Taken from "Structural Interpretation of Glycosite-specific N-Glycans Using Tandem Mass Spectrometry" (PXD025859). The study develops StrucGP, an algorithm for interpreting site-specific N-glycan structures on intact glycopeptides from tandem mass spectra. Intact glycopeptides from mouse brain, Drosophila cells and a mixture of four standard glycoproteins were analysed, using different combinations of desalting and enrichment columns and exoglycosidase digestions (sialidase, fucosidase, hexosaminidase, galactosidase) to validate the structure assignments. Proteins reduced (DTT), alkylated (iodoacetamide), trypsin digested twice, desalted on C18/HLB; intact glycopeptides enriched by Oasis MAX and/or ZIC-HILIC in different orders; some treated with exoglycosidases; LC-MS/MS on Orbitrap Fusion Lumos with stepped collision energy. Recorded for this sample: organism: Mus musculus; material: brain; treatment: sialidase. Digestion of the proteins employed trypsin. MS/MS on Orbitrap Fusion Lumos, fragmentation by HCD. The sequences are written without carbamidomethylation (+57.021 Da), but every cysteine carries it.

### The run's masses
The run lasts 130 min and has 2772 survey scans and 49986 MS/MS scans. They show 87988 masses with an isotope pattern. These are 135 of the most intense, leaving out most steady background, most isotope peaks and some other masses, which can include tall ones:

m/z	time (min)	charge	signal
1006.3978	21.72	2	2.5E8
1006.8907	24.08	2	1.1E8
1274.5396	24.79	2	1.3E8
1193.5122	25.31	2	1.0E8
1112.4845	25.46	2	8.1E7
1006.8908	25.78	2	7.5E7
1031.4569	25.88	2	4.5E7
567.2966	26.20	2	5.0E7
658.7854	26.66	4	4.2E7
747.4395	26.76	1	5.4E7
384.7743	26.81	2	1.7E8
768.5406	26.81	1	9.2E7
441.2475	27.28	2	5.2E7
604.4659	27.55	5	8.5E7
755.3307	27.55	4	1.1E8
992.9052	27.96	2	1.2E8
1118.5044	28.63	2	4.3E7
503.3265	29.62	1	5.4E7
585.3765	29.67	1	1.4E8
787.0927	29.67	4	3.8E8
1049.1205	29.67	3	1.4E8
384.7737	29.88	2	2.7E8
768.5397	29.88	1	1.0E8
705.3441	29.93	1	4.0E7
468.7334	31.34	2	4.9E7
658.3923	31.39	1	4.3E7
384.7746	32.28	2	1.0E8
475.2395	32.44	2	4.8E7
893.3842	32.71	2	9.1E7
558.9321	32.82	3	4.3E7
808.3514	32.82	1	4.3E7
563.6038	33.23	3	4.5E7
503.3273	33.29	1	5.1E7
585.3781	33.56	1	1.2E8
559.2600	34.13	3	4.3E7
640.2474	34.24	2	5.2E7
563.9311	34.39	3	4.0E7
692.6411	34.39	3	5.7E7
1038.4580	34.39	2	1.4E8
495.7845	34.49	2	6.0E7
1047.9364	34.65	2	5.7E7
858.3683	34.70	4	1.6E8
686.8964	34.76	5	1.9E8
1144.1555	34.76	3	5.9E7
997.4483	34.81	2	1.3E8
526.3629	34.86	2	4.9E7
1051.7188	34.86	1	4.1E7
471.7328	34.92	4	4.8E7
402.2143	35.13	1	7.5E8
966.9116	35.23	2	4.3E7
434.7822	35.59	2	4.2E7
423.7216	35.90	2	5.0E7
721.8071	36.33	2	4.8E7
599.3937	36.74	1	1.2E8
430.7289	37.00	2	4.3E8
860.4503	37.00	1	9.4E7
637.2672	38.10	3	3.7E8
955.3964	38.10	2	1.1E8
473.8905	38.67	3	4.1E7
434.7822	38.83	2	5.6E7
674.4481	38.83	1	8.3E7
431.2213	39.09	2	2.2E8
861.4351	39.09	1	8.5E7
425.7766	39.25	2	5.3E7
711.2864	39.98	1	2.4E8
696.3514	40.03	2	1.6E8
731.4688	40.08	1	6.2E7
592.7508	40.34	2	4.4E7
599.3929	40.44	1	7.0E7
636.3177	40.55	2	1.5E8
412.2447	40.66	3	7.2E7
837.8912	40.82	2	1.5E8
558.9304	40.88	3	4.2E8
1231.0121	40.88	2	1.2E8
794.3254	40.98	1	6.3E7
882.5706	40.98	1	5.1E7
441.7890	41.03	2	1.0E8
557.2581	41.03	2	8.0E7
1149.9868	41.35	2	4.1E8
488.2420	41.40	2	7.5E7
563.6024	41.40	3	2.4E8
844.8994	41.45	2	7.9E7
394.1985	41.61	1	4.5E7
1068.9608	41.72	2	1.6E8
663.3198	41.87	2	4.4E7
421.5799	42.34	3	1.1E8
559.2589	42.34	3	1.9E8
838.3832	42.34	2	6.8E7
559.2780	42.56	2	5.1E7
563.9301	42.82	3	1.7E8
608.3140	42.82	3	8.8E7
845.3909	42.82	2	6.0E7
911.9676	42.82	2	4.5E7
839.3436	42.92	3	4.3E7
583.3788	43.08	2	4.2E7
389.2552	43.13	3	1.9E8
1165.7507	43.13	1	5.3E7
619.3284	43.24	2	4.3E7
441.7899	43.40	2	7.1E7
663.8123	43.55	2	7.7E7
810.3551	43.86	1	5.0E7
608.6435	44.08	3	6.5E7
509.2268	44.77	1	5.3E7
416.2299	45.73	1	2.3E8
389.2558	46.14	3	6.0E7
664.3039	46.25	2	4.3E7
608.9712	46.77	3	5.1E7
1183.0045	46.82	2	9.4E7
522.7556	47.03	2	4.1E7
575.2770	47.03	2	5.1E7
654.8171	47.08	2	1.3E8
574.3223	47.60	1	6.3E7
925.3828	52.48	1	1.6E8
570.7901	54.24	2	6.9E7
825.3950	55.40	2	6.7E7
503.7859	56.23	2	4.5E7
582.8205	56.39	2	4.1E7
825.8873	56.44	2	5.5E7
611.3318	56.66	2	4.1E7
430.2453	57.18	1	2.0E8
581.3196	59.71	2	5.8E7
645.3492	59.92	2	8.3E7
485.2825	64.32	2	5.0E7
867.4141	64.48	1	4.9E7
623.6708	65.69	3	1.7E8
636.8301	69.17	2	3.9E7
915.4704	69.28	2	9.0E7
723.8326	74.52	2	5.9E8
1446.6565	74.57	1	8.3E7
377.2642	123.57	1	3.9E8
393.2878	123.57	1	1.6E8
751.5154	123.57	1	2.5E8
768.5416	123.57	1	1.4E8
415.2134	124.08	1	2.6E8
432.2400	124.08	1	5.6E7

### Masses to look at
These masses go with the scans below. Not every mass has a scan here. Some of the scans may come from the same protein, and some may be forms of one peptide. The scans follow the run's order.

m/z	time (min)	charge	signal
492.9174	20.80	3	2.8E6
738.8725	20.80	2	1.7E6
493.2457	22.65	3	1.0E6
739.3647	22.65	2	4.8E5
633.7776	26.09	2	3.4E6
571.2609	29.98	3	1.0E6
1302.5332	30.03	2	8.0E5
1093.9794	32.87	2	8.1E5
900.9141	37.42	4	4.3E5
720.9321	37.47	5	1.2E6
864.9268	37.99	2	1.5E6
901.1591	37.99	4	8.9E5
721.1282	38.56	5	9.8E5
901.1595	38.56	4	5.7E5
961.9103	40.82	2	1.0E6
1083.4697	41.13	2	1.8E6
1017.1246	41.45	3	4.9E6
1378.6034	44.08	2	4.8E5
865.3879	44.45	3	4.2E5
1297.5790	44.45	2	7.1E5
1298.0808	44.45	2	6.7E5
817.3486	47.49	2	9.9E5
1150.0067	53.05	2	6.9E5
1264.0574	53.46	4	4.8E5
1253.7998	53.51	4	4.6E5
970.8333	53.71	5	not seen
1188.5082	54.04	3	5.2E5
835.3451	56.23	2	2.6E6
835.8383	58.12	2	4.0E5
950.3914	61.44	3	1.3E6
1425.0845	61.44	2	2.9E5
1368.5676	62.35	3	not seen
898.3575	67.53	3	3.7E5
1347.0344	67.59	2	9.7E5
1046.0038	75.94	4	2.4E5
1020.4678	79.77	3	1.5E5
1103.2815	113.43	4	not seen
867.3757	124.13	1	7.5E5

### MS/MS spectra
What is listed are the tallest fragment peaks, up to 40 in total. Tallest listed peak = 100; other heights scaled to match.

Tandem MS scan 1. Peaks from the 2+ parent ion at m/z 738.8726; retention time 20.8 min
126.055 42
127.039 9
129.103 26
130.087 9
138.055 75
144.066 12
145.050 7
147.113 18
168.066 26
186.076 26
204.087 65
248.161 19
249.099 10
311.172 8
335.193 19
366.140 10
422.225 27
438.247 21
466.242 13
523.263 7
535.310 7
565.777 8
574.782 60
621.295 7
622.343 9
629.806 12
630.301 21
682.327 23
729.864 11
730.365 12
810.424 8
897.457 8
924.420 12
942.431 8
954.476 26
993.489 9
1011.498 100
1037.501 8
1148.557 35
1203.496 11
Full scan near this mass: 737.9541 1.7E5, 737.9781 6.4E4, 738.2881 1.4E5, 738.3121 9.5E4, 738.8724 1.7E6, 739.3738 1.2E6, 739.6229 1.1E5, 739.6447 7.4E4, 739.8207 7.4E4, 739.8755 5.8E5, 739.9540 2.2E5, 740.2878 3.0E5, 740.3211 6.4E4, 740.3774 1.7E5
Interpreted peaks: y1 = 147.113 | y2 = 248.161 | y3 = 335.193 | y4 = 422.225 | y5 = 535.310 | y6 = 622.343 | y8 = 810.424 | y9 = 897.457 | y10 = 954.476 | y11 = 1011.498 | y12 = 1148.557 | y12 2+ = 574.782 | y14 2+ = 682.327 | b4 = 466.242 | b5 = 523.263 | b10 = 942.431 | y1-H2O = 129.103 | y1-NH3 = 130.087 | y11-H2O = 993.489 | y12-H2O 2+ = 565.777 | y13-H2O 2+ = 629.806 | y13-NH3 2+ = 630.301 | b3-H2O = 311.172 | b10-H2O = 924.420 | b11-H2O = 1037.501 | a4 = 438.247 | precursor-H2O 2+ = 729.864 | precursor-H2O 2+ iso1 = 730.365
Sequence: ISQHGGSSTSLSSTK - near certain
Protein: Serine/threonine-protein kinase DCLK1 (Dclk1, Q9JLM8)

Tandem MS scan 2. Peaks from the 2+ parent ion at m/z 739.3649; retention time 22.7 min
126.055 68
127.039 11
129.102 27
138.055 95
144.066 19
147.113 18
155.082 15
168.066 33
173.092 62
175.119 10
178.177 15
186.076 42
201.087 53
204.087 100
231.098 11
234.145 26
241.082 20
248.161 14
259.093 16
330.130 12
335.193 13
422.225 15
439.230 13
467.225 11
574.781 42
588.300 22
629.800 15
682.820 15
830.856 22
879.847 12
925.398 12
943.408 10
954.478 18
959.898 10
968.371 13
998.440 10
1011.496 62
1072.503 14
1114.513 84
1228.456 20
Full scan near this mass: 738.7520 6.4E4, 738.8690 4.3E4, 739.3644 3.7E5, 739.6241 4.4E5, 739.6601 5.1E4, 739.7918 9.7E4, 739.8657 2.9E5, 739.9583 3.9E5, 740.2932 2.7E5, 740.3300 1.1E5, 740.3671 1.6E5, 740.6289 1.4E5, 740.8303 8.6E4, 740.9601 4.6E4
Against scan 1, the neutral mass is about 0.98 Da heavier. The peaks in common include that scan's y1, y2, y3, y4, y10, y11 and y12 2+. Moved by the same mass, divided by the ion's charge: scan 1's b4 to 467.225, b10 to 943.408, y14 2+ to 682.820.
Interpreted peaks: y1 = 147.113 | y2 = 248.161 | y3 = 335.193 | y4 = 422.225 | y10 = 954.478 | y11 = 1011.496 | y12 2+ = 574.781 | y14 2+ = 682.820 | b4 = 467.225 | b10 = 943.408 | y1-H2O = 129.102 | b10-H2O = 925.398 | a4 = 439.230
Sequence: ISQ[Deamidated]HGGSSTSLSSTK - near certain
Protein: Serine/threonine-protein kinase DCLK1 (Dclk1, Q9JLM8)

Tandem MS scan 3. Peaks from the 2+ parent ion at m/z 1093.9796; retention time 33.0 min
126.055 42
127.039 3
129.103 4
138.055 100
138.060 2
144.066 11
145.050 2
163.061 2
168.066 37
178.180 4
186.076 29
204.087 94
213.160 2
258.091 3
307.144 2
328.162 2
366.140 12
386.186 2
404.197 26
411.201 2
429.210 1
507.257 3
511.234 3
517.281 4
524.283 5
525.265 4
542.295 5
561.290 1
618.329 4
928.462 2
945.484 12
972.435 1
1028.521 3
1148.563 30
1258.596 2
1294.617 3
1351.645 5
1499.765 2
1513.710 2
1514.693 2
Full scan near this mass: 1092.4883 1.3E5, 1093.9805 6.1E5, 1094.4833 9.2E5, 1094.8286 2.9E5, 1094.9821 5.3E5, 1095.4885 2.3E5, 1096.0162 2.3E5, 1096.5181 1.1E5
Interpreted peaks: y2 = 307.144 | y3 = 404.197 | y4 = 517.281 | y5 = 618.329 | b4 = 328.162 | b5 = 429.210 | b6 = 542.295 | y1-H2O = 129.103 | y3-H2O = 386.186 | b5-H2O = 411.201 | b6-H2O = 524.283 | b6-NH3 = 525.265 | HexNAc fragment oxonium = 138.055 | HexNAc fragment oxonium = 144.066 | HexNAc-2H2O oxonium = 168.066 | HexNAc-H2O oxonium = 186.076 | HexNAc oxonium = 204.087 | HexHexNAc oxonium = 366.140 | Y0 = 945.484 | Y1 = 1148.563 | Y1+Fuc = 1294.617 | Y2 = 1351.645 | Y3 = 1513.710 | int(PC) = 258.091
Sequence: GGN[Glycan:HexNAc3Hex3Fuc1]VTLPCK - very likely
Protein: Hyaluronan and proteoglycan link protein 1 (Hapln1, Q9QUP5)

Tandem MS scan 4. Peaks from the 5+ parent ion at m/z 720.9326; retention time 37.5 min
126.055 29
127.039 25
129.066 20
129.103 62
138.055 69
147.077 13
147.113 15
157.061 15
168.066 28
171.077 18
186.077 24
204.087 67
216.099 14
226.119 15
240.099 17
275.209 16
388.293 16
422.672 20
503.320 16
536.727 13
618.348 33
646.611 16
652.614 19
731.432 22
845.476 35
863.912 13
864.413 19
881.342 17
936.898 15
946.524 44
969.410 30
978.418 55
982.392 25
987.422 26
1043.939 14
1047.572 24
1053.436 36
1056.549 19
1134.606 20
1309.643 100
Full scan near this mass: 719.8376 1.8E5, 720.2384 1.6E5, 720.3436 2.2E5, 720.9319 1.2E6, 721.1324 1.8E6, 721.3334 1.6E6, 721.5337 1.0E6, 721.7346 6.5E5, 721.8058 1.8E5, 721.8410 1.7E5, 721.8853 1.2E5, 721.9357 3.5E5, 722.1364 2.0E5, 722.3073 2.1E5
Interpreted peaks: y1 = 147.113 | y2 = 275.209 | y3 = 388.293 | y4 = 503.320 | y5 = 618.348 | y6 = 731.432 | y7 = 845.476 | y8 = 946.524 | y9 = 1047.572 | y10 = 1134.606 | b17 2+ = 936.898 | b18 2+ = 987.422 | y1-H2O = 129.103 | b2-H2O = 240.099 | b7-H2O 2+ = 422.672 | b9-H2O 2+ = 536.727 | b18-H2O 2+ = 978.418 | b19-H2O 2+ = 1043.939 | int(SAG) = 216.099
Sequence: EQHQHSDLDSNQTHSAGTMTSSSSTTNIDDLKK - very likely
Protein: Cytoskeleton-associated protein 5 (Ckap5, A2AGT5)

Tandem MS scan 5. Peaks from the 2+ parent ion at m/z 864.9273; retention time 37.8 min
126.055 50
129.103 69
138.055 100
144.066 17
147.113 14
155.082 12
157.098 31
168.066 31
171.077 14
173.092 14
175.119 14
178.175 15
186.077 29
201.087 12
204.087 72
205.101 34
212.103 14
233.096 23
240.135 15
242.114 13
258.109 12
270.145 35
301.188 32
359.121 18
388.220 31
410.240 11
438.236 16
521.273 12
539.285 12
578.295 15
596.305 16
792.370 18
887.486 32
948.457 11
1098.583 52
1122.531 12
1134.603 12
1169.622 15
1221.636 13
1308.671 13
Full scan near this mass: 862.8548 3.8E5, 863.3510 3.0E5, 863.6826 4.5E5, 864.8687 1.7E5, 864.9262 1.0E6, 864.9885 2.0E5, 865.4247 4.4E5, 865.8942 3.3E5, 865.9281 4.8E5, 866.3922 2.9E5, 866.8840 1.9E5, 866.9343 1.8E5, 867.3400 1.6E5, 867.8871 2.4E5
Interpreted peaks: y1 = 147.113 | y10 = 1134.603 | y11 = 1221.636 | y12 = 1308.671 | b2 = 233.096 | y1-H2O = 129.103 | a2 = 205.101
Sequence: TMTSSSSTTNIDDLKK - very likely
Protein: Cytoskeleton-associated protein 5 (Ckap5, A2AGT5)

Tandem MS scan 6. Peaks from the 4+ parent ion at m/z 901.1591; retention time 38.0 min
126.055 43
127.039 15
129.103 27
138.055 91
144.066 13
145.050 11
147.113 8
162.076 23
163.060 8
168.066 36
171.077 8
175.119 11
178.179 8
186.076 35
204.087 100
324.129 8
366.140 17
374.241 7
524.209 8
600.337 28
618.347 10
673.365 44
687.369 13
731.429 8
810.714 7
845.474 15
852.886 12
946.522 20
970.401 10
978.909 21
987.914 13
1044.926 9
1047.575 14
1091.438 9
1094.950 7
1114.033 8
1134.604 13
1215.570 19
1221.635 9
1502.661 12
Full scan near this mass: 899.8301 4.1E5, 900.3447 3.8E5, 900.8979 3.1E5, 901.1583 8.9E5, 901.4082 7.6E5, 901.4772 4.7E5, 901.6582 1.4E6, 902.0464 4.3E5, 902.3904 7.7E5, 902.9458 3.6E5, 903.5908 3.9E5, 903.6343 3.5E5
Interpreted peaks: y1 = 147.113 | y5 = 618.347 | y6 = 731.429 | y7 = 845.474 | y8 = 946.522 | y9 = 1047.575 | y10 = 1134.604 | y11 = 1221.635 | b4 = 524.209 | b9 = 1091.438 | b18 2+ = 987.914 | y1-H2O = 129.103 | y5-H2O = 600.337 | b6-NH3 2+ = 366.140 | b18-H2O 2+ = 978.909 | b19-NH3 2+ = 1044.926 | b20-H2O 2+ = 1094.950
Sequence: EQ[Deamidated]HQHSDLDSNQTHSAGTMTSSSSTTNIDDLKK - toss-up; or EQHQ[Deamidated]HSDLDSNQTHSAGTMTSSSSTTNIDDLKK - toss-up
Same sequence; the site is what is uncertain.
Protein: Cytoskeleton-associated protein 5 (Ckap5, A2AGT5)

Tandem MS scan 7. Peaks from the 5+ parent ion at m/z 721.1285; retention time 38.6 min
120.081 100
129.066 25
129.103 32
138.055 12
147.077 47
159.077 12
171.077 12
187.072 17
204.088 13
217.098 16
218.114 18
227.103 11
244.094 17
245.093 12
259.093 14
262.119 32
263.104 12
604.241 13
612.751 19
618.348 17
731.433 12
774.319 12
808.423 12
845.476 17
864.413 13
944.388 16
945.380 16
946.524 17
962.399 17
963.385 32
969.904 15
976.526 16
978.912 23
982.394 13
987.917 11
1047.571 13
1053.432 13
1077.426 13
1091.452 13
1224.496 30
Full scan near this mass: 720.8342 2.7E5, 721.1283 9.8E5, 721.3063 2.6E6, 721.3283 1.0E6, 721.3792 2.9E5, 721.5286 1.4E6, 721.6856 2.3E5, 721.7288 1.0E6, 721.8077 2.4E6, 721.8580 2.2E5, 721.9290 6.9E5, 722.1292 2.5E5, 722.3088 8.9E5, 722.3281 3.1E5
Interpreted peaks: y5 = 618.348 | y6 = 731.433 | y7 = 845.476 | y8 = 946.524 | y9 = 1047.571 | b2 = 259.093 | b9 = 1091.452 | b18 2+ = 987.917 | b19 2+ = 1053.432 | y1-H2O = 129.103 | b18-H2O 2+ = 978.912
Sequence: EQ[Deamidated]HQHSDLDSNQTHSAGTMTSSSSTTNIDDLKK - toss-up; or EQHQ[Deamidated]HSDLDSNQTHSAGTMTSSSSTTNIDDLKK - long shot; or EQHQHSDLDSNQ[Deamidated]THSAGTMTSSSSTTNIDDLKK - long shot; or EQHQHSDLDSN[Deamidated]QTHSAGTMTSSSSTTNIDDLKK - long shot
Same sequence; the site is what is uncertain.
Protein: Cytoskeleton-associated protein 5 (Ckap5, A2AGT5)

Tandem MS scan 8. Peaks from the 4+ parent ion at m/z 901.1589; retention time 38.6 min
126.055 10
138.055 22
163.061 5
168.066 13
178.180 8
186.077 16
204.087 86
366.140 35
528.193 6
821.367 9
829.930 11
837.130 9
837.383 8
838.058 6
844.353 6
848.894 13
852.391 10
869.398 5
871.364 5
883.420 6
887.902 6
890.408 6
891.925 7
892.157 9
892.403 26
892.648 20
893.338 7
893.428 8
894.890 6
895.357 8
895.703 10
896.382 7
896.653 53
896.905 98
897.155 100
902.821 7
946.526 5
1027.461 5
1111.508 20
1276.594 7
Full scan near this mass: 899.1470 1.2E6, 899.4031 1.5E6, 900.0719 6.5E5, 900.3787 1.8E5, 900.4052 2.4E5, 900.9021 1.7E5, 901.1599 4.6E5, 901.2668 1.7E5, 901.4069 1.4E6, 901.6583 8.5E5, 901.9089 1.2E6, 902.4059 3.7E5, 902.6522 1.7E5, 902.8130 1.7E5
Interpreted peaks: y8 = 946.526 | y17 2+ = 893.428 | b6-NH3 2+ = 366.140 | precursor-H2O 4+ = 896.653 | precursor-NH3 4+ = 896.905 | precursor-NH3 4+ iso1 = 897.155
Sequence: EQ[Deamidated]HQHSDLDSNQTHSAGTMTSSSSTTNIDDLKK - long shot; or EQHQHSDLDSNQ[Deamidated]THSAGTMTSSSSTTNIDDLKK - long shot; or EQHQ[Deamidated]HSDLDSNQTHSAGTMTSSSSTTNIDDLKK - long shot; or EQHQHSDLDSN[Deamidated]QTHSAGTMTSSSSTTNIDDLKK - long shot
Same sequence; the site is what is uncertain.
Protein: Cytoskeleton-associated protein 5 (Ckap5, A2AGT5), if the peptide is right

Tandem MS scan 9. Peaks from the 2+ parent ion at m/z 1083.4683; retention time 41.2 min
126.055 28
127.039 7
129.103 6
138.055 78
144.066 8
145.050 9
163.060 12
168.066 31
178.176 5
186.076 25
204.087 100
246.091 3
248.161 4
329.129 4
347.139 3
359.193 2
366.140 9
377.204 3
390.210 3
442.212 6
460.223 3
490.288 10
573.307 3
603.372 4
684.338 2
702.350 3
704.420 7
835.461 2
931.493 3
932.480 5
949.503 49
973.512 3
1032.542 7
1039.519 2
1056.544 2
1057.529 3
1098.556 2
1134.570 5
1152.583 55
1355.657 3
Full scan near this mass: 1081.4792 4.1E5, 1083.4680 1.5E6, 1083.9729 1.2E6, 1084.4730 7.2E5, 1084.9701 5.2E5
Interpreted peaks: y2 = 248.161 | y3 = 377.204 | y4 = 490.288 | y5 = 603.372 | y6 = 704.420 | y7 = 835.461 | b2 = 246.091 | b3 = 347.139 | b4 = 460.223 | b5 = 573.307 | b6 = 702.350 | y1-H2O = 129.103 | y3-H2O = 359.193 | b3-H2O = 329.129 | b4-H2O = 442.212 | b6-H2O = 684.338 | HexNAc fragment oxonium = 138.055 | HexNAc fragment oxonium = 144.066 | HexNAc-2H2O oxonium = 168.066 | HexNAc-H2O oxonium = 186.076 | HexNAc oxonium = 204.087 | HexHexNAc oxonium = 366.140 | Y0 = 949.503 | Y1 = 1152.583 | Y2 = 1355.657
Sequence: N[Glycan:HexNAc2Hex5]MTILETK - very likely
Protein: Laminin subunit alpha-2 (Lama2, Q60675)

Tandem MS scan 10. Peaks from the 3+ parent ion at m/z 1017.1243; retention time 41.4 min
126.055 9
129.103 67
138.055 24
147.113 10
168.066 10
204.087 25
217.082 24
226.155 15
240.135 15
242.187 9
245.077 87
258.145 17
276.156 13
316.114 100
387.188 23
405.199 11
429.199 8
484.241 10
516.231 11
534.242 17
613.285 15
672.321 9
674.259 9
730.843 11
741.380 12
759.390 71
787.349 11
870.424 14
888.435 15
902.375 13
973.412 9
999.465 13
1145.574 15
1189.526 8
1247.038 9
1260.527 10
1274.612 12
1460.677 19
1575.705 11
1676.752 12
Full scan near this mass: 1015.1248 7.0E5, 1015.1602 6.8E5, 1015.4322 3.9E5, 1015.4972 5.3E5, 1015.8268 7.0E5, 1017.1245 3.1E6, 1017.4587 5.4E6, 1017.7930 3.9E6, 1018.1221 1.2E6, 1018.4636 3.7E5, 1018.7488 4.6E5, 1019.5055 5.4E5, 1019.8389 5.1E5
Interpreted peaks: y1 = 147.113 | y2 = 276.156 | y3 = 405.199 | y4 = 534.242 | y1-H2O = 129.103 | y2-H2O = 258.145 | y3-H2O = 387.188 | y4-H2O = 516.231 | y13-NH3 = 1575.705
Sequence: MQNTDDEERPQLSDDERQQLSEEEK - long shot

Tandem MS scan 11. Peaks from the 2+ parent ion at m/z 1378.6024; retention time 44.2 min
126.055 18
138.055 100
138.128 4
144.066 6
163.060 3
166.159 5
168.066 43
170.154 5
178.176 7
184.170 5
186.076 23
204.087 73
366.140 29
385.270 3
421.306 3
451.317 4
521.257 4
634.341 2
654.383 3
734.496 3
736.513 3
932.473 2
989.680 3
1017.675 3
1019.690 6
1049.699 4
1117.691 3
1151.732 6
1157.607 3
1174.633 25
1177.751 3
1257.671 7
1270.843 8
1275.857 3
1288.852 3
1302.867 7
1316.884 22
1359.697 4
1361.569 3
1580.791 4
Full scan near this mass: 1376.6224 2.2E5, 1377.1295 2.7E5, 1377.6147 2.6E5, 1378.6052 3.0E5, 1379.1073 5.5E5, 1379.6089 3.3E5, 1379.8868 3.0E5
Interpreted peaks: y5 = 521.257 | y6 = 634.341 | b6 = 654.383 | HexNAc fragment oxonium = 138.055 | HexNAc fragment oxonium = 144.066 | HexNAc-2H2O oxonium = 168.066 | HexNAc-H2O oxonium = 186.076 | HexNAc oxonium = 204.087 | HexHexNAc oxonium = 366.140 | Y0 = 1174.633 | Y2 = 1580.791
Sequence: IVDVN[Glycan:HexNAc3Hex6]LTSEGK - very likely
Protein: Transmembrane 9 superfamily member 3 (Tm9sf3, Q9ET30)

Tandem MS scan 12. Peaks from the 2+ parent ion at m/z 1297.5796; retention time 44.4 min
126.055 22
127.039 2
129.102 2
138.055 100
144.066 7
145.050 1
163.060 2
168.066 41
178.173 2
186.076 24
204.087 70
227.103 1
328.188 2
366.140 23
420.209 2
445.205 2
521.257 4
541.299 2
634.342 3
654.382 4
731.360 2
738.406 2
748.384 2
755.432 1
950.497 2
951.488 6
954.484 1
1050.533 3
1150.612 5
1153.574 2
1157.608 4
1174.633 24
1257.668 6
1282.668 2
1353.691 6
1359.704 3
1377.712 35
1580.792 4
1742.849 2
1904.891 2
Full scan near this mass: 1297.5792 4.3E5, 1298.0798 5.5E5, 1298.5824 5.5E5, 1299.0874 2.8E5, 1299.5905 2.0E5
Interpreted peaks: y4 = 420.209 | y5 = 521.257 | y6 = 634.342 | y7 = 748.384 | b3 = 328.188 | b5 = 541.299 | b6 = 654.382 | b7 = 755.432 | y1-H2O = 129.102 | y7-NH3 = 731.360 | b7-NH3 = 738.406 | b9-NH3 = 954.484 | HexNAc fragment oxonium = 138.055 | HexNAc fragment oxonium = 144.066 | HexNAc-2H2O oxonium = 168.066 | HexNAc-H2O oxonium = 186.076 | HexNAc oxonium = 204.087 | HexHexNAc oxonium = 366.140 | Y0 = 1174.633 | Y1 = 1377.712 | Y2 = 1580.792 | Y3 = 1742.849 | Y4 = 1904.891
Sequence: IVDVNLTSEGK with an N-glycan of about 1420 Da, composition not settled - very likely
Protein: Transmembrane 9 superfamily member 3 (Tm9sf3, Q9ET30)

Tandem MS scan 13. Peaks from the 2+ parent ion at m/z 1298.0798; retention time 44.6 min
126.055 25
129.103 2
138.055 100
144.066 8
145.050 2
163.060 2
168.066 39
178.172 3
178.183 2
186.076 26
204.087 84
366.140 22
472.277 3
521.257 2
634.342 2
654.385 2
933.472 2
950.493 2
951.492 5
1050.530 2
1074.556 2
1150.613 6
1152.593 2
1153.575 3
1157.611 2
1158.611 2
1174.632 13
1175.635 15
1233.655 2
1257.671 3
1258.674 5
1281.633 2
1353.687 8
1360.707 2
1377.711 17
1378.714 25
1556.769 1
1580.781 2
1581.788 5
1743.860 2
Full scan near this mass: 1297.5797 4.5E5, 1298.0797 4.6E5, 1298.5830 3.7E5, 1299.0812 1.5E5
Interpreted peaks: y5 = 521.257 | y6 = 634.342 | b6 = 654.385 | y1-H2O = 129.103 | HexNAc fragment oxonium = 138.055 | HexNAc fragment oxonium = 144.066 | HexNAc-2H2O oxonium = 168.066 | HexNAc-H2O oxonium = 186.076 | HexNAc oxonium = 204.087 | HexHexNAc oxonium = 366.140 | Y0 = 1174.632 | Y1 = 1377.711 | Y2 = 1580.781 | Y0 iso1 = 1175.635 | Y1 iso1 = 1378.714 | Y2 iso1 = 1581.788
Sequence: IVDVN[Glycan:HexNAc3Hex5]LTSEGK selected as M+1 - very likely
Protein: Transmembrane 9 superfamily member 3 (Tm9sf3, Q9ET30)

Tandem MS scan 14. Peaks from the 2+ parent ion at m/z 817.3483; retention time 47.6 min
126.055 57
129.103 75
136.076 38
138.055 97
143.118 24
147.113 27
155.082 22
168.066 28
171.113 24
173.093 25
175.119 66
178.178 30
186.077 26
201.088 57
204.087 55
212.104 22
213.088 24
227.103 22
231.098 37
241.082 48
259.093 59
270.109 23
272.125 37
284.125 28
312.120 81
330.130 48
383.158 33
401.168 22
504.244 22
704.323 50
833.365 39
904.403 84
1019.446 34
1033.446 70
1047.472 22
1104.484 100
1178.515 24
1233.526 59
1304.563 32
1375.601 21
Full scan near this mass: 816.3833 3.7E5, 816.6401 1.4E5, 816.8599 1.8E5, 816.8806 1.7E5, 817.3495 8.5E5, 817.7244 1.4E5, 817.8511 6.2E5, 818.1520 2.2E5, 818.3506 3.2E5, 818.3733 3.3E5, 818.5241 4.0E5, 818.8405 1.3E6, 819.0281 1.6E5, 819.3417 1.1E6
Interpreted peaks: y1 = 175.119 | y4 = 504.244 | y6 = 704.323 | y7 = 833.365 | y8 = 904.403 | y9 = 1033.446 | y10 = 1104.484 | y11 = 1233.526 | y12 = 1304.563 | y13 = 1375.601 | b2 = 259.093 | b3 = 330.130 | b4 = 401.168 | b2-H2O = 241.082 | b3-H2O = 312.120 | b4-H2O = 383.158 | a2 = 231.098 | int(EA-CO) = 173.093 | int(EA) = 201.088 | int(EAA) = 272.125
Sequence: EEAAEAEAEAEEAER - near certain
Protein: Neurosecretory protein VGF (Vgf, Q0VGU4)

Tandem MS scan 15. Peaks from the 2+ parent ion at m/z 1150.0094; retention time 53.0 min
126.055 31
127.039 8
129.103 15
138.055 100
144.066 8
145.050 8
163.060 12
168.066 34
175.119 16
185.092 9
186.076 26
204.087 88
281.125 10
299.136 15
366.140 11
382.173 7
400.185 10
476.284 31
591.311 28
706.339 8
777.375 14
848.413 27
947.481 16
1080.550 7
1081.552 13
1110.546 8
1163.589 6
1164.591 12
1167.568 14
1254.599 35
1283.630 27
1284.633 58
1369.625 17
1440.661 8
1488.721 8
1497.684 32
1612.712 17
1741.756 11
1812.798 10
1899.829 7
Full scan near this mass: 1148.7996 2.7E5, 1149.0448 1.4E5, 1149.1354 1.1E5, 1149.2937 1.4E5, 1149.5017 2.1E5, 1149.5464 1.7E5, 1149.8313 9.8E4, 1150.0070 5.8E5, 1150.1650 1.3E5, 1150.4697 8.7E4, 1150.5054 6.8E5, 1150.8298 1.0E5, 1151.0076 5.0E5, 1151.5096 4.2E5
Interpreted peaks: y1 = 175.119 | y4 = 476.284 | y5 = 591.311 | y6 = 706.339 | y7 = 777.375 | y8 = 848.413 | y9 = 947.481 | y10 = 1110.546 | y11 = 1167.568 | y12 = 1254.599 | y13 = 1369.625 | y14 = 1440.661 | y15 = 1497.684 | y16 = 1612.712 | y17 = 1741.756 | y18 = 1812.798 | y19 = 1899.829 | b2 = 185.092 | b3 = 299.136 | b4 = 400.185 | b3-H2O = 281.125 | b4-H2O = 382.173
Sequence: PSNTSAEDGADSGYVAADDTLSR - near certain
Protein: Syntaphilin (Snph, Q80U23)

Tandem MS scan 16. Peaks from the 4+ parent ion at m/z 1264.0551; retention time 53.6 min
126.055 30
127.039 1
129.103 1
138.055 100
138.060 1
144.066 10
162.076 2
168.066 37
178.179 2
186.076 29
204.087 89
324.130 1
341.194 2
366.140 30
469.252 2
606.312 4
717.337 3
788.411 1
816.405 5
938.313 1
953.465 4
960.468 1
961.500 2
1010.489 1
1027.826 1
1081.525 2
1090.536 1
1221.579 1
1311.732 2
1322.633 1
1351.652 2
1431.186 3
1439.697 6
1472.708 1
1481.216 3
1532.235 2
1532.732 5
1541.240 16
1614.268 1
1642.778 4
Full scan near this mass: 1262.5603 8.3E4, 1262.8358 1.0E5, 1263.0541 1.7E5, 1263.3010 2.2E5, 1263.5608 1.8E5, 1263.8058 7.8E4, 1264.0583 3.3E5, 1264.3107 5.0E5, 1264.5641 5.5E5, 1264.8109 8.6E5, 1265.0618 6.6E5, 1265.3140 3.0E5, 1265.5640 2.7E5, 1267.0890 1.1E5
Interpreted peaks: y3 = 341.194 | y4 = 469.252 | y5 = 606.312 | y8 = 961.500 | y9 = 1090.536 | y10 = 1221.579 | y11 = 1322.633 | b6 = 717.337 | b7 = 816.405 | b8 = 953.465 | b9 = 1010.489 | b10 = 1081.525 | y1-H2O = 129.103 | a7 = 788.411 | HexNAc fragment oxonium = 138.055 | HexNAc fragment oxonium = 144.066 | HexNAc-2H2O oxonium = 168.066 | HexNAc-H2O oxonium = 186.076 | HexNAc oxonium = 204.087 | HexHexNAc oxonium = 366.140 | Y1 3+ = 1027.826 | Y0 2+ = 1439.697 | Y1 2+ = 1541.240 | Y1+Fuc 2+ = 1614.268 | Y2 2+ = 1642.778 | int(GEH) = 324.130
Sequence: VFFGEHVHGATIN[Glycan:HexNAc6Hex5Fuc1]FTMENQIHQHGK - very likely
Protein: Synaptic vesicle glycoprotein 2B (Sv2b, Q8BG39)

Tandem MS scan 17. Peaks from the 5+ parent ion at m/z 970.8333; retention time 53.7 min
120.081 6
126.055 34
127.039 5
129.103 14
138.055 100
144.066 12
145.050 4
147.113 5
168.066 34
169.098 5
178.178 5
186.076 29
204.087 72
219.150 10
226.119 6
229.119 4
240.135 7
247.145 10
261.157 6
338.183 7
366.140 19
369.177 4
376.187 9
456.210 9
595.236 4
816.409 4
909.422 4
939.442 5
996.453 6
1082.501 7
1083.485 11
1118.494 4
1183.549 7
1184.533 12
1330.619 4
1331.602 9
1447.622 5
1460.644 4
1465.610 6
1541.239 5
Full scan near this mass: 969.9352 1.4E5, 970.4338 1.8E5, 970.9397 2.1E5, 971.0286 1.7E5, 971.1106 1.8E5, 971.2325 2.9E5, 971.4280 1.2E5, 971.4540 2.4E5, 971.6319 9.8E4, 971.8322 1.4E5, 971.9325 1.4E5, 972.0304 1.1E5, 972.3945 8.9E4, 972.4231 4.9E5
Interpreted peaks: no assignments
Sequence: none found

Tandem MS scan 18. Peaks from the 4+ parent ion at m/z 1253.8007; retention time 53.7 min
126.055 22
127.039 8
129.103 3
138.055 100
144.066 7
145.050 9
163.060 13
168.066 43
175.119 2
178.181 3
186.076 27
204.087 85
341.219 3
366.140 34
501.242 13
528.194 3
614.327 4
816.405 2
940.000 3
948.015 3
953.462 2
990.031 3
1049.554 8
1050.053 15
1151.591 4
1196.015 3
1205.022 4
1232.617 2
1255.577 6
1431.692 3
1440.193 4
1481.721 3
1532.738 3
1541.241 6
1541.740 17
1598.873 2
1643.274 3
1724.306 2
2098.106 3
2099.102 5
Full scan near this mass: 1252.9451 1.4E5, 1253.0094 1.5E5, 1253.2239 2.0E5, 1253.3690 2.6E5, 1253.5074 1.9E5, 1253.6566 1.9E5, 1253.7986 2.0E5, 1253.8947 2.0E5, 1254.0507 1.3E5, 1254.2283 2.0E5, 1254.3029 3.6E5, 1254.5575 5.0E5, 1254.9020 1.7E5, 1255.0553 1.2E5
Interpreted peaks: no assignments
Sequence: none found

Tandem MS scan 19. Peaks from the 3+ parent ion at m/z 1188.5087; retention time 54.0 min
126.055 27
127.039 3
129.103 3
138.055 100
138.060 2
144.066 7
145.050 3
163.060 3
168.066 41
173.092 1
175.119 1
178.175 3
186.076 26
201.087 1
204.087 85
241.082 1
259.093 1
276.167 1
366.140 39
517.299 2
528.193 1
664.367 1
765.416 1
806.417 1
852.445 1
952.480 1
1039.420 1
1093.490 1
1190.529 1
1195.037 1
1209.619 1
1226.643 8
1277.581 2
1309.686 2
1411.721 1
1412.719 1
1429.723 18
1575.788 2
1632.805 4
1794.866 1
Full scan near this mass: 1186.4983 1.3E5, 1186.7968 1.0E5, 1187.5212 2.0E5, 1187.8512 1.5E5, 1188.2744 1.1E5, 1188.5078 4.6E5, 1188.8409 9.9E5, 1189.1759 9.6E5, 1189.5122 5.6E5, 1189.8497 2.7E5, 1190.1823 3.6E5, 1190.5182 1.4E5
Interpreted peaks: y4 = 517.299 | y5 = 664.367 | y6 = 765.416 | y7 = 852.445 | b8 = 952.480 | y1-H2O = 129.103 | b7-NH3 = 806.417 | HexNAc fragment oxonium = 138.055 | HexNAc fragment oxonium = 144.066 | HexNAc-2H2O oxonium = 168.066 | HexNAc-H2O oxonium = 186.076 | HexNAc oxonium = 204.087 | HexHexNAc oxonium = 366.140 | Hex2HexNAc oxonium = 528.193 | Y0 = 1226.643 | Y1 = 1429.723 | Y1+Fuc = 1575.788 | Y2 = 1632.805 | Y3 = 1794.866
Sequence: FIN[Glycan:HexNAc6Hex6Fuc1]STFLEQK - very likely
Protein: Synaptic vesicle glycoprotein 2B (Sv2b, Q8BG39)

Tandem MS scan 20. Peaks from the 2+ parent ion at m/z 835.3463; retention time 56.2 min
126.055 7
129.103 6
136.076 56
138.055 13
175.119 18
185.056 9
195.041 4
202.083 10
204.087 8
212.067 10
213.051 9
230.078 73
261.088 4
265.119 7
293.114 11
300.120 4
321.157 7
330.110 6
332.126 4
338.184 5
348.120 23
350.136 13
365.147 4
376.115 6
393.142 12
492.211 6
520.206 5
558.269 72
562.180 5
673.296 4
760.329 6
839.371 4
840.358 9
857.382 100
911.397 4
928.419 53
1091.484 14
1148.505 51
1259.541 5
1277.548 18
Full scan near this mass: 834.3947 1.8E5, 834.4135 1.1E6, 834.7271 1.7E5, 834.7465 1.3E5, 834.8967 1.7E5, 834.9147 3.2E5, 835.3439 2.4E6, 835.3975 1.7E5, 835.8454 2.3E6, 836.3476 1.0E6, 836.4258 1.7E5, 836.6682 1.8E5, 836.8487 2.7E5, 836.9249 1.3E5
Interpreted peaks: y1 = 175.119 | y2 = 338.184 | y4 = 558.269 | y5 = 673.296 | y6 = 760.329 | y7 = 857.382 | y8 = 928.419 | y9 = 1091.484 | y10 = 1148.505 | y11 = 1277.548 | b2 = 230.078 | b3 = 393.142 | y2-NH3 = 321.157 | y7-H2O = 839.371 | y7-NH3 = 840.358 | y8-NH3 = 911.397 | y11-H2O = 1259.541 | b2-H2O = 212.067 | b2-NH3 = 213.051 | b3-NH3 = 376.115 | b5-NH3 = 562.180 | a2 = 202.083 | a3 = 365.147 | int(YE-CO) = 265.119 | int(YE) = 293.114 | int(PSD) = 300.120 | int(YEG-H2O) = 332.126 | int(YEG) = 350.136 | int(PSDGY) = 520.206 | imm Y = 136.076
Sequence: DNYEGYAPSDGYYR - near certain
Protein: Synaptic vesicle glycoprotein 2B (Sv2b, Q8BG39)

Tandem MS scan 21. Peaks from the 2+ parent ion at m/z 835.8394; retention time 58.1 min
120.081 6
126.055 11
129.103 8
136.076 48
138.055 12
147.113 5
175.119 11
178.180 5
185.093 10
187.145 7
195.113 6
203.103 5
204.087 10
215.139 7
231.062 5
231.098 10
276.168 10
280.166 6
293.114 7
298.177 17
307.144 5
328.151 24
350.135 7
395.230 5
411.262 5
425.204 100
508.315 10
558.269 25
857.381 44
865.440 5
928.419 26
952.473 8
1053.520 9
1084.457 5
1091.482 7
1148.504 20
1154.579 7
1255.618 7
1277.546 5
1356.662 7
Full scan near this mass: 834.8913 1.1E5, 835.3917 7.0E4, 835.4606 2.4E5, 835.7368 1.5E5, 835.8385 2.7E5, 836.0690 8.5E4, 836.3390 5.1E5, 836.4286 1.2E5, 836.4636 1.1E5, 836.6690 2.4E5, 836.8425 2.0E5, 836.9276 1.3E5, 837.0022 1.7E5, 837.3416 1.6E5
Compared with scan 20, this peptide measures about 0.99 Da heavier. Shared peaks include that scan's y1, y4, y7, y8, y9, y10 and y11. Moved by the same mass: scan 20's b2 to 231.062.
Interpreted peaks: y1 = 175.119 | y4 = 558.269 | y7 = 857.381 | y8 = 928.419 | y9 = 1091.482 | y10 = 1148.504 | y11 = 1277.546 | b2 = 231.062 | int(YEG) = 350.135 | imm Y = 136.076
Sequence: DN[Deamidated]YEGYAPSDGYYR - near certain
Protein: Synaptic vesicle glycoprotein 2B (Sv2b, Q8BG39)

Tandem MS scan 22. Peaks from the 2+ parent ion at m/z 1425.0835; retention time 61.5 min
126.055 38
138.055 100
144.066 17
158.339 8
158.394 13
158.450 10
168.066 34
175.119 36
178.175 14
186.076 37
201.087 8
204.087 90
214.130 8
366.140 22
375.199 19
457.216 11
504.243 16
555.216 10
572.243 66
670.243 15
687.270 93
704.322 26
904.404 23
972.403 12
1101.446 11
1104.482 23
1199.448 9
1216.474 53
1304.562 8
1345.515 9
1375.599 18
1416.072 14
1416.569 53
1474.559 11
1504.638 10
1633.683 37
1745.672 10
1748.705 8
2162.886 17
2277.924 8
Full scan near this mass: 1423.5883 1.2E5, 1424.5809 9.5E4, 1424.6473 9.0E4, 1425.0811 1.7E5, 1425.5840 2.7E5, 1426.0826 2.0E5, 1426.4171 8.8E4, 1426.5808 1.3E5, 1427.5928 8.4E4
Compared with scan 14, this peptide measures about 1215.47 Da heavier. Recurring here: scan 14's y1, y4, y6, y8, y10, y12 and y13. Moved by the same mass: scan 14's b2 to 1474.559 (b14 here).
Interpreted peaks: y1 = 175.119 | y3 = 375.199 | y4 = 504.243 | y6 = 704.322 | y8 = 904.404 | y10 = 1104.482 | y12 = 1304.562 | y13 = 1375.599 | y14 = 1504.638 | y15 = 1633.683 | y16 = 1748.705 | y20 = 2162.886 | y21 = 2277.924 | b2 = 214.130 | b5 = 457.216 | b6 = 572.243 | b7 = 687.270 | b10 = 972.403 | b11 = 1101.446 | b12 = 1216.474 | b13 = 1345.515 | b14 = 1474.559 | b17 = 1745.672 | b6-NH3 = 555.216 | b7-NH3 = 670.243 | b12-NH3 = 1199.448 | precursor-H2O 2+ = 1416.072 | precursor-NH3 2+ = 1416.569 | int(EA) = 201.087
Sequence: RGGGEDDVGEEDEEAAEAEAEAEEAER - near certain
Protein: Neurosecretory protein VGF (Vgf, Q0VGU4)

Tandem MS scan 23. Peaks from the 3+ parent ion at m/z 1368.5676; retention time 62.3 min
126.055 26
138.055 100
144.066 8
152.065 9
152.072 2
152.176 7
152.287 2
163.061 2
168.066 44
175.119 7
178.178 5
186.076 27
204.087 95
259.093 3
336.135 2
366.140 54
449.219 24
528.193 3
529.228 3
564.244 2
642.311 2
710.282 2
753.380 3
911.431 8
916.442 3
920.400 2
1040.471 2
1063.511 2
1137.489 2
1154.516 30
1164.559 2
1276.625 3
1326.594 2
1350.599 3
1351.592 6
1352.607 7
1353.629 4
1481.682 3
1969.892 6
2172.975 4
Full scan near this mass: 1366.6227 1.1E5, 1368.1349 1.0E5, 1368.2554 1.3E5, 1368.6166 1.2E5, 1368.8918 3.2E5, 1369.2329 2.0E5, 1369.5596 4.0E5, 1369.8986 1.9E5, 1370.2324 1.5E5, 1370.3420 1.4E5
Interpreted peaks: y6 = 753.380 | y7 = 916.442 | y8 = 1063.511 | y9 = 1164.559 | y12 = 1481.682 | HexNAc fragment oxonium = 138.055 | HexNAc fragment oxonium = 144.066 | HexNAc-2H2O oxonium = 168.066 | HexNAc-H2O oxonium = 186.076 | HexNAc oxonium = 204.087 | HexHexNAc oxonium = 366.140 | Hex2HexNAc oxonium = 528.193 | Y0 = 1969.892 | Y1 = 2172.975
Sequence: NCTIESTTFYNTDLYK plus an N-glycan near 2134 Da; its composition is open - very likely
Protein: Synaptic vesicle glycoprotein 2B (Sv2b, Q8BG39)

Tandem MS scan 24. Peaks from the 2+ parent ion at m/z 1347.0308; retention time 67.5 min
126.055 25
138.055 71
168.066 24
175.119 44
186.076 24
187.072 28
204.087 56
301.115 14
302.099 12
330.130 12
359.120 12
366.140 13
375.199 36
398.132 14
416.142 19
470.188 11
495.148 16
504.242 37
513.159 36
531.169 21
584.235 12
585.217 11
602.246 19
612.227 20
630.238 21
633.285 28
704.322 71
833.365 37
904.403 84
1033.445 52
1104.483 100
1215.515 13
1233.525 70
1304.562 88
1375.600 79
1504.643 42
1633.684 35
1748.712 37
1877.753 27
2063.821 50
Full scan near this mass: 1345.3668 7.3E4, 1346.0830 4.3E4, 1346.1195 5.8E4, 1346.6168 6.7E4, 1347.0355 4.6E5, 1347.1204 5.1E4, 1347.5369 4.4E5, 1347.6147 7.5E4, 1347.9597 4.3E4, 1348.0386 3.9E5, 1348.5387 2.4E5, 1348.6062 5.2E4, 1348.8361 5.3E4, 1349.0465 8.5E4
Compared with scan 22, the neutral mass is about 156.11 Da lighter. Shared peaks include that scan's y6, y8, y10, y12, y13, y14, y15 and y16. Shifted by that mass: scan 22's b5 to 301.115 (b4 here), b6 to 416.142 (b5 here), b7 to 531.169 (b6 here).
Interpreted peaks: y1 = 175.119 | y3 = 375.199 | y4 = 504.242 | y5 = 633.285 | y6 = 704.322 | y7 = 833.365 | y8 = 904.403 | y9 = 1033.445 | y10 = 1104.483 | y11 = 1233.525 | y12 = 1304.562 | y13 = 1375.600 | y14 = 1504.643 | y15 = 1633.684 | y16 = 1748.712 | y17 = 1877.753 | y19 = 2063.821 | b4 = 301.115 | b5 = 416.142 | b6 = 531.169 | b7 = 630.238 | y11-H2O = 1215.515 | b5-H2O = 398.132 | b6-H2O = 513.159 | b7-H2O = 612.227 | a7 = 602.246 | int(GE) = 187.072 | int(GED) = 302.099 | int(DDV) = 330.130 | int(GGED) = 359.120
Sequence: GGGEDDVGEEDEEAAEAEAEAEEAER - near certain
Protein: Neurosecretory protein VGF (Vgf, Q0VGU4)

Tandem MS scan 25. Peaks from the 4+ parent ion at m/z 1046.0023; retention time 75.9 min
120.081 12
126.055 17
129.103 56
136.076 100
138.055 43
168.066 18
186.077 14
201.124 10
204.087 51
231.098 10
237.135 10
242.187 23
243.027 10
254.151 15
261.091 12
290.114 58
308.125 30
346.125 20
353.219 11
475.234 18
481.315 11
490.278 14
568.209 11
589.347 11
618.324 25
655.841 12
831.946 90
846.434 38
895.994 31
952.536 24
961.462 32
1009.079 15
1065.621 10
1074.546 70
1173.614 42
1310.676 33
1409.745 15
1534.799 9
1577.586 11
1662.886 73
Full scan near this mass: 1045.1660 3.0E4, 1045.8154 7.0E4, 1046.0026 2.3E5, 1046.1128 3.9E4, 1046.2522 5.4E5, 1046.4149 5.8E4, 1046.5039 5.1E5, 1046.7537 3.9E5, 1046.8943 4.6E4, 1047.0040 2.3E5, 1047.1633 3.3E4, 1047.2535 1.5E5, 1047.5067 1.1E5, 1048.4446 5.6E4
Interpreted peaks: no assignments
Sequence: none found

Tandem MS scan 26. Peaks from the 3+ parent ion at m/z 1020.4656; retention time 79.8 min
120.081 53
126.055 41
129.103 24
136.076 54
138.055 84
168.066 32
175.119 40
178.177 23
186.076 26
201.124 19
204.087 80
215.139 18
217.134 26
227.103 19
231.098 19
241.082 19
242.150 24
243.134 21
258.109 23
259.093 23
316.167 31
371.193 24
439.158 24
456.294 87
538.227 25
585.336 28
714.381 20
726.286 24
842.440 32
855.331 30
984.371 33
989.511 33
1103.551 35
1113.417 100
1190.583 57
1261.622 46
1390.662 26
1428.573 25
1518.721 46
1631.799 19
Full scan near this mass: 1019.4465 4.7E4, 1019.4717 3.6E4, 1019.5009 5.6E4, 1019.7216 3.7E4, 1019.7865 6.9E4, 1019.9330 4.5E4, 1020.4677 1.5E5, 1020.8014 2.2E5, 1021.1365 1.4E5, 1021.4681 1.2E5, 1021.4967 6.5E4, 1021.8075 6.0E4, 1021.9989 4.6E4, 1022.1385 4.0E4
Interpreted peaks: y1 = 175.119 | y4 = 456.294 | y5 = 585.336 | y6 = 714.381 | y7 = 842.440 | y8 = 989.511 | y9 = 1103.551 | y10 = 1190.583 | y11 = 1261.622 | y12 = 1390.662 | y14 = 1518.721 | y15 = 1631.799 | b4 = 439.158 | b5 = 538.227 | b7 = 726.286 | b8 = 855.331 | b9 = 984.371 | b10 = 1113.417 | b13 = 1428.573 | int(EP) = 227.103 | int(EE-CO) = 231.098 | int(EE-H2O) = 241.082 | int(ALG) = 242.150 | int(QQ[Deamidated]) = 258.109 | int(EE) = 259.093 | int(PFA) = 316.167 | int(LGAE) = 371.193 | imm F = 120.081
Sequence: DHGEVGMEEEPFALGAEASNFQQ[Deamidated]EPIAR - very likely
Protein: Synaptopodin (Synpo, Q8CC35)

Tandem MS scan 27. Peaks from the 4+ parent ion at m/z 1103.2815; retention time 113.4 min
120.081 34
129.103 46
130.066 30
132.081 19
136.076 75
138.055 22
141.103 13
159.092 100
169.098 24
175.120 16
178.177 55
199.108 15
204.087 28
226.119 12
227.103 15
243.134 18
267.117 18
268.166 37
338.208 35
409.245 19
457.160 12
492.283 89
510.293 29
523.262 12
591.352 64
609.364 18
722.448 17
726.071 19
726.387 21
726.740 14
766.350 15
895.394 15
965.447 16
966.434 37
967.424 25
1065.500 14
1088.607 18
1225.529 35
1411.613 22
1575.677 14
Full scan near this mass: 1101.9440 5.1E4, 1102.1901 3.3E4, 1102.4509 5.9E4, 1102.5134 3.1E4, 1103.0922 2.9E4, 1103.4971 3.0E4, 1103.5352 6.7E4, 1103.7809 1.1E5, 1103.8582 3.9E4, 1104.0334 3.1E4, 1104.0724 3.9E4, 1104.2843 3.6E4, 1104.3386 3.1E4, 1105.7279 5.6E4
Interpreted peaks: y1 = 175.120 | y4 = 523.262 | y8 = 965.447 | b3 = 338.208 | b4 = 409.245 | b5 = 510.293 | b6 = 609.364 | b7 = 722.448 | b5-H2O = 492.283 | b6-H2O = 591.352 | int(PA-CO) = 141.103 | int(PA) = 169.098 | int(TP) = 199.108 | int(PE) = 227.103 | int(EL) = 243.134 | int(PAV) = 268.166 | int(PEDD) = 457.160 | imm Y = 136.076 | imm W = 159.092
Sequence: [Gln->pyro-Glu]-QILATVIYESELQLELPAVTPEDDGEYWCVAENQYGQR - toss-up
Protein: Myelin-associated glycoprotein (MAG, Q5E9N1, Bos taurus), if the peptide is right

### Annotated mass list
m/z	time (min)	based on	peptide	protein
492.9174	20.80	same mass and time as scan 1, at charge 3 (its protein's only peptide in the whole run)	ISQHGGSSTSLSSTK	Dclk1 (rests on one peptide)
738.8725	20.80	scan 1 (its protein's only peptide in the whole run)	ISQHGGSSTSLSSTK	Dclk1 (rests on one peptide)
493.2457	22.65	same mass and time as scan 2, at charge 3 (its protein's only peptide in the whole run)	ISQ[Deamidated]HGGSSTSLSSTK	Dclk1 (rests on one peptide)
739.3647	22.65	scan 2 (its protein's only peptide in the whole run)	ISQ[Deamidated]HGGSSTSLSSTK	Dclk1 (rests on one peptide)
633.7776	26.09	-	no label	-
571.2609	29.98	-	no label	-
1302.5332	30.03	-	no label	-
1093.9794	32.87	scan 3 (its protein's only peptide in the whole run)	GGN[Glycan:HexNAc3Hex3Fuc1]VTLPCK	Hapln1 (rests on one peptide)
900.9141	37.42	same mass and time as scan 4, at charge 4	EQHQHSDLDSNQTHSAGTMTSSSSTTNIDDLKK	Ckap5
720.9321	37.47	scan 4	EQHQHSDLDSNQTHSAGTMTSSSSTTNIDDLKK	Ckap5
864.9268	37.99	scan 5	TMTSSSSTTNIDDLKK	Ckap5
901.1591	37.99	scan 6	EQ[Deamidated]HQHSDLDSNQTHSAGTMTSSSSTTNIDDLKK (site uncertain)	Ckap5
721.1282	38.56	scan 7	EQ[Deamidated]HQHSDLDSNQTHSAGTMTSSSSTTNIDDLKK (site uncertain)	Ckap5
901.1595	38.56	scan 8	EQ[Deamidated]HQHSDLDSNQTHSAGTMTSSSSTTNIDDLKK (only a guess)	Ckap5, if the peptide is right
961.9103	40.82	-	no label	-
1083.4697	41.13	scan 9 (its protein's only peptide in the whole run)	N[Glycan:HexNAc2Hex5]MTILETK	Lama2 (rests on one peptide)
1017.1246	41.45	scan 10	MQNTDDEERPQLSDDERQQLSEEEK (only a guess)	-
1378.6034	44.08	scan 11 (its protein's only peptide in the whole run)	IVDVN[Glycan:HexNAc3Hex6]LTSEGK	Tm9sf3 (rests on one peptide)
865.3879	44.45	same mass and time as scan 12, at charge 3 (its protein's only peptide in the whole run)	IVDVNLTSEGK, glycosylated (about 1420 Da of glycan, composition uncertain)	Tm9sf3 (rests on one peptide)
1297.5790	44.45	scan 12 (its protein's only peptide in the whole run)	IVDVNLTSEGK, glycosylated (about 1420 Da of glycan, composition uncertain)	Tm9sf3 (rests on one peptide)
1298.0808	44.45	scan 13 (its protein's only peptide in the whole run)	IVDVN[Glycan:HexNAc3Hex5]LTSEGK selected as M+1	Tm9sf3 (rests on one peptide)
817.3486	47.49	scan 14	EEAAEAEAEAEEAER	Vgf
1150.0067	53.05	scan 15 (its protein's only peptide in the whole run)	PSNTSAEDGADSGYVAADDTLSR	Snph (rests on one peptide)
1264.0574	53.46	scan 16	VFFGEHVHGATIN[Glycan:HexNAc6Hex5Fuc1]FTMENQIHQHGK	Sv2b
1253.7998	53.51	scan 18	no label	-
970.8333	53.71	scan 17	no label	-
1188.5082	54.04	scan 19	FIN[Glycan:HexNAc6Hex6Fuc1]STFLEQK	Sv2b
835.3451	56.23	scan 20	DNYEGYAPSDGYYR	Sv2b
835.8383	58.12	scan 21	DN[Deamidated]YEGYAPSDGYYR	Sv2b
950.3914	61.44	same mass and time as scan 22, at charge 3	RGGGEDDVGEEDEEAAEAEAEAEEAER	Vgf
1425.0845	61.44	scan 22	RGGGEDDVGEEDEEAAEAEAEAEEAER	Vgf
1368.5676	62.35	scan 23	NCTIESTTFYNTDLYK with an N-glycan of about 2134 Da, composition not settled	Sv2b
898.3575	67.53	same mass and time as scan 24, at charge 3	GGGEDDVGEEDEEAAEAEAEAEEAER	Vgf
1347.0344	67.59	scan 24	GGGEDDVGEEDEEAAEAEAEAEEAER	Vgf
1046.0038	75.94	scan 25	no label	-
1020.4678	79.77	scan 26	DHGEVGMEEEPFALGAEASNFQQ[Deamidated]EPIAR	Synpo
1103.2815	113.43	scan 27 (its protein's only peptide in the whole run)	[Gln->pyro-Glu]-QILATVIYESELQLELPAVTPEDDGEYWCVAENQYGQR (uncertain)	MAG, if the peptide is right (rests on one peptide)
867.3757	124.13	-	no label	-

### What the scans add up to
- Scans 4, 5, 6 and 7: 2 peptides of Cytoskeleton-associated protein 5 (Ckap5, A2AGT5). These scans cover residues 1990-2022 of its 2032 residues. Scan 8 may belong here too.
- Scans 14, 22 and 24: 3 peptides of Neurosecretory protein VGF (Vgf, Q0VGU4). These scans cover residues 374-400 of its 617 residues.
- Scans 16, 19, 20, 21 and 23: 4 peptides of Synaptic vesicle glycoprotein 2B (Sv2b, Q8BG39). These scans cover residues 8-21, 429-453, 491-506 and 514-523 of its 683 residues.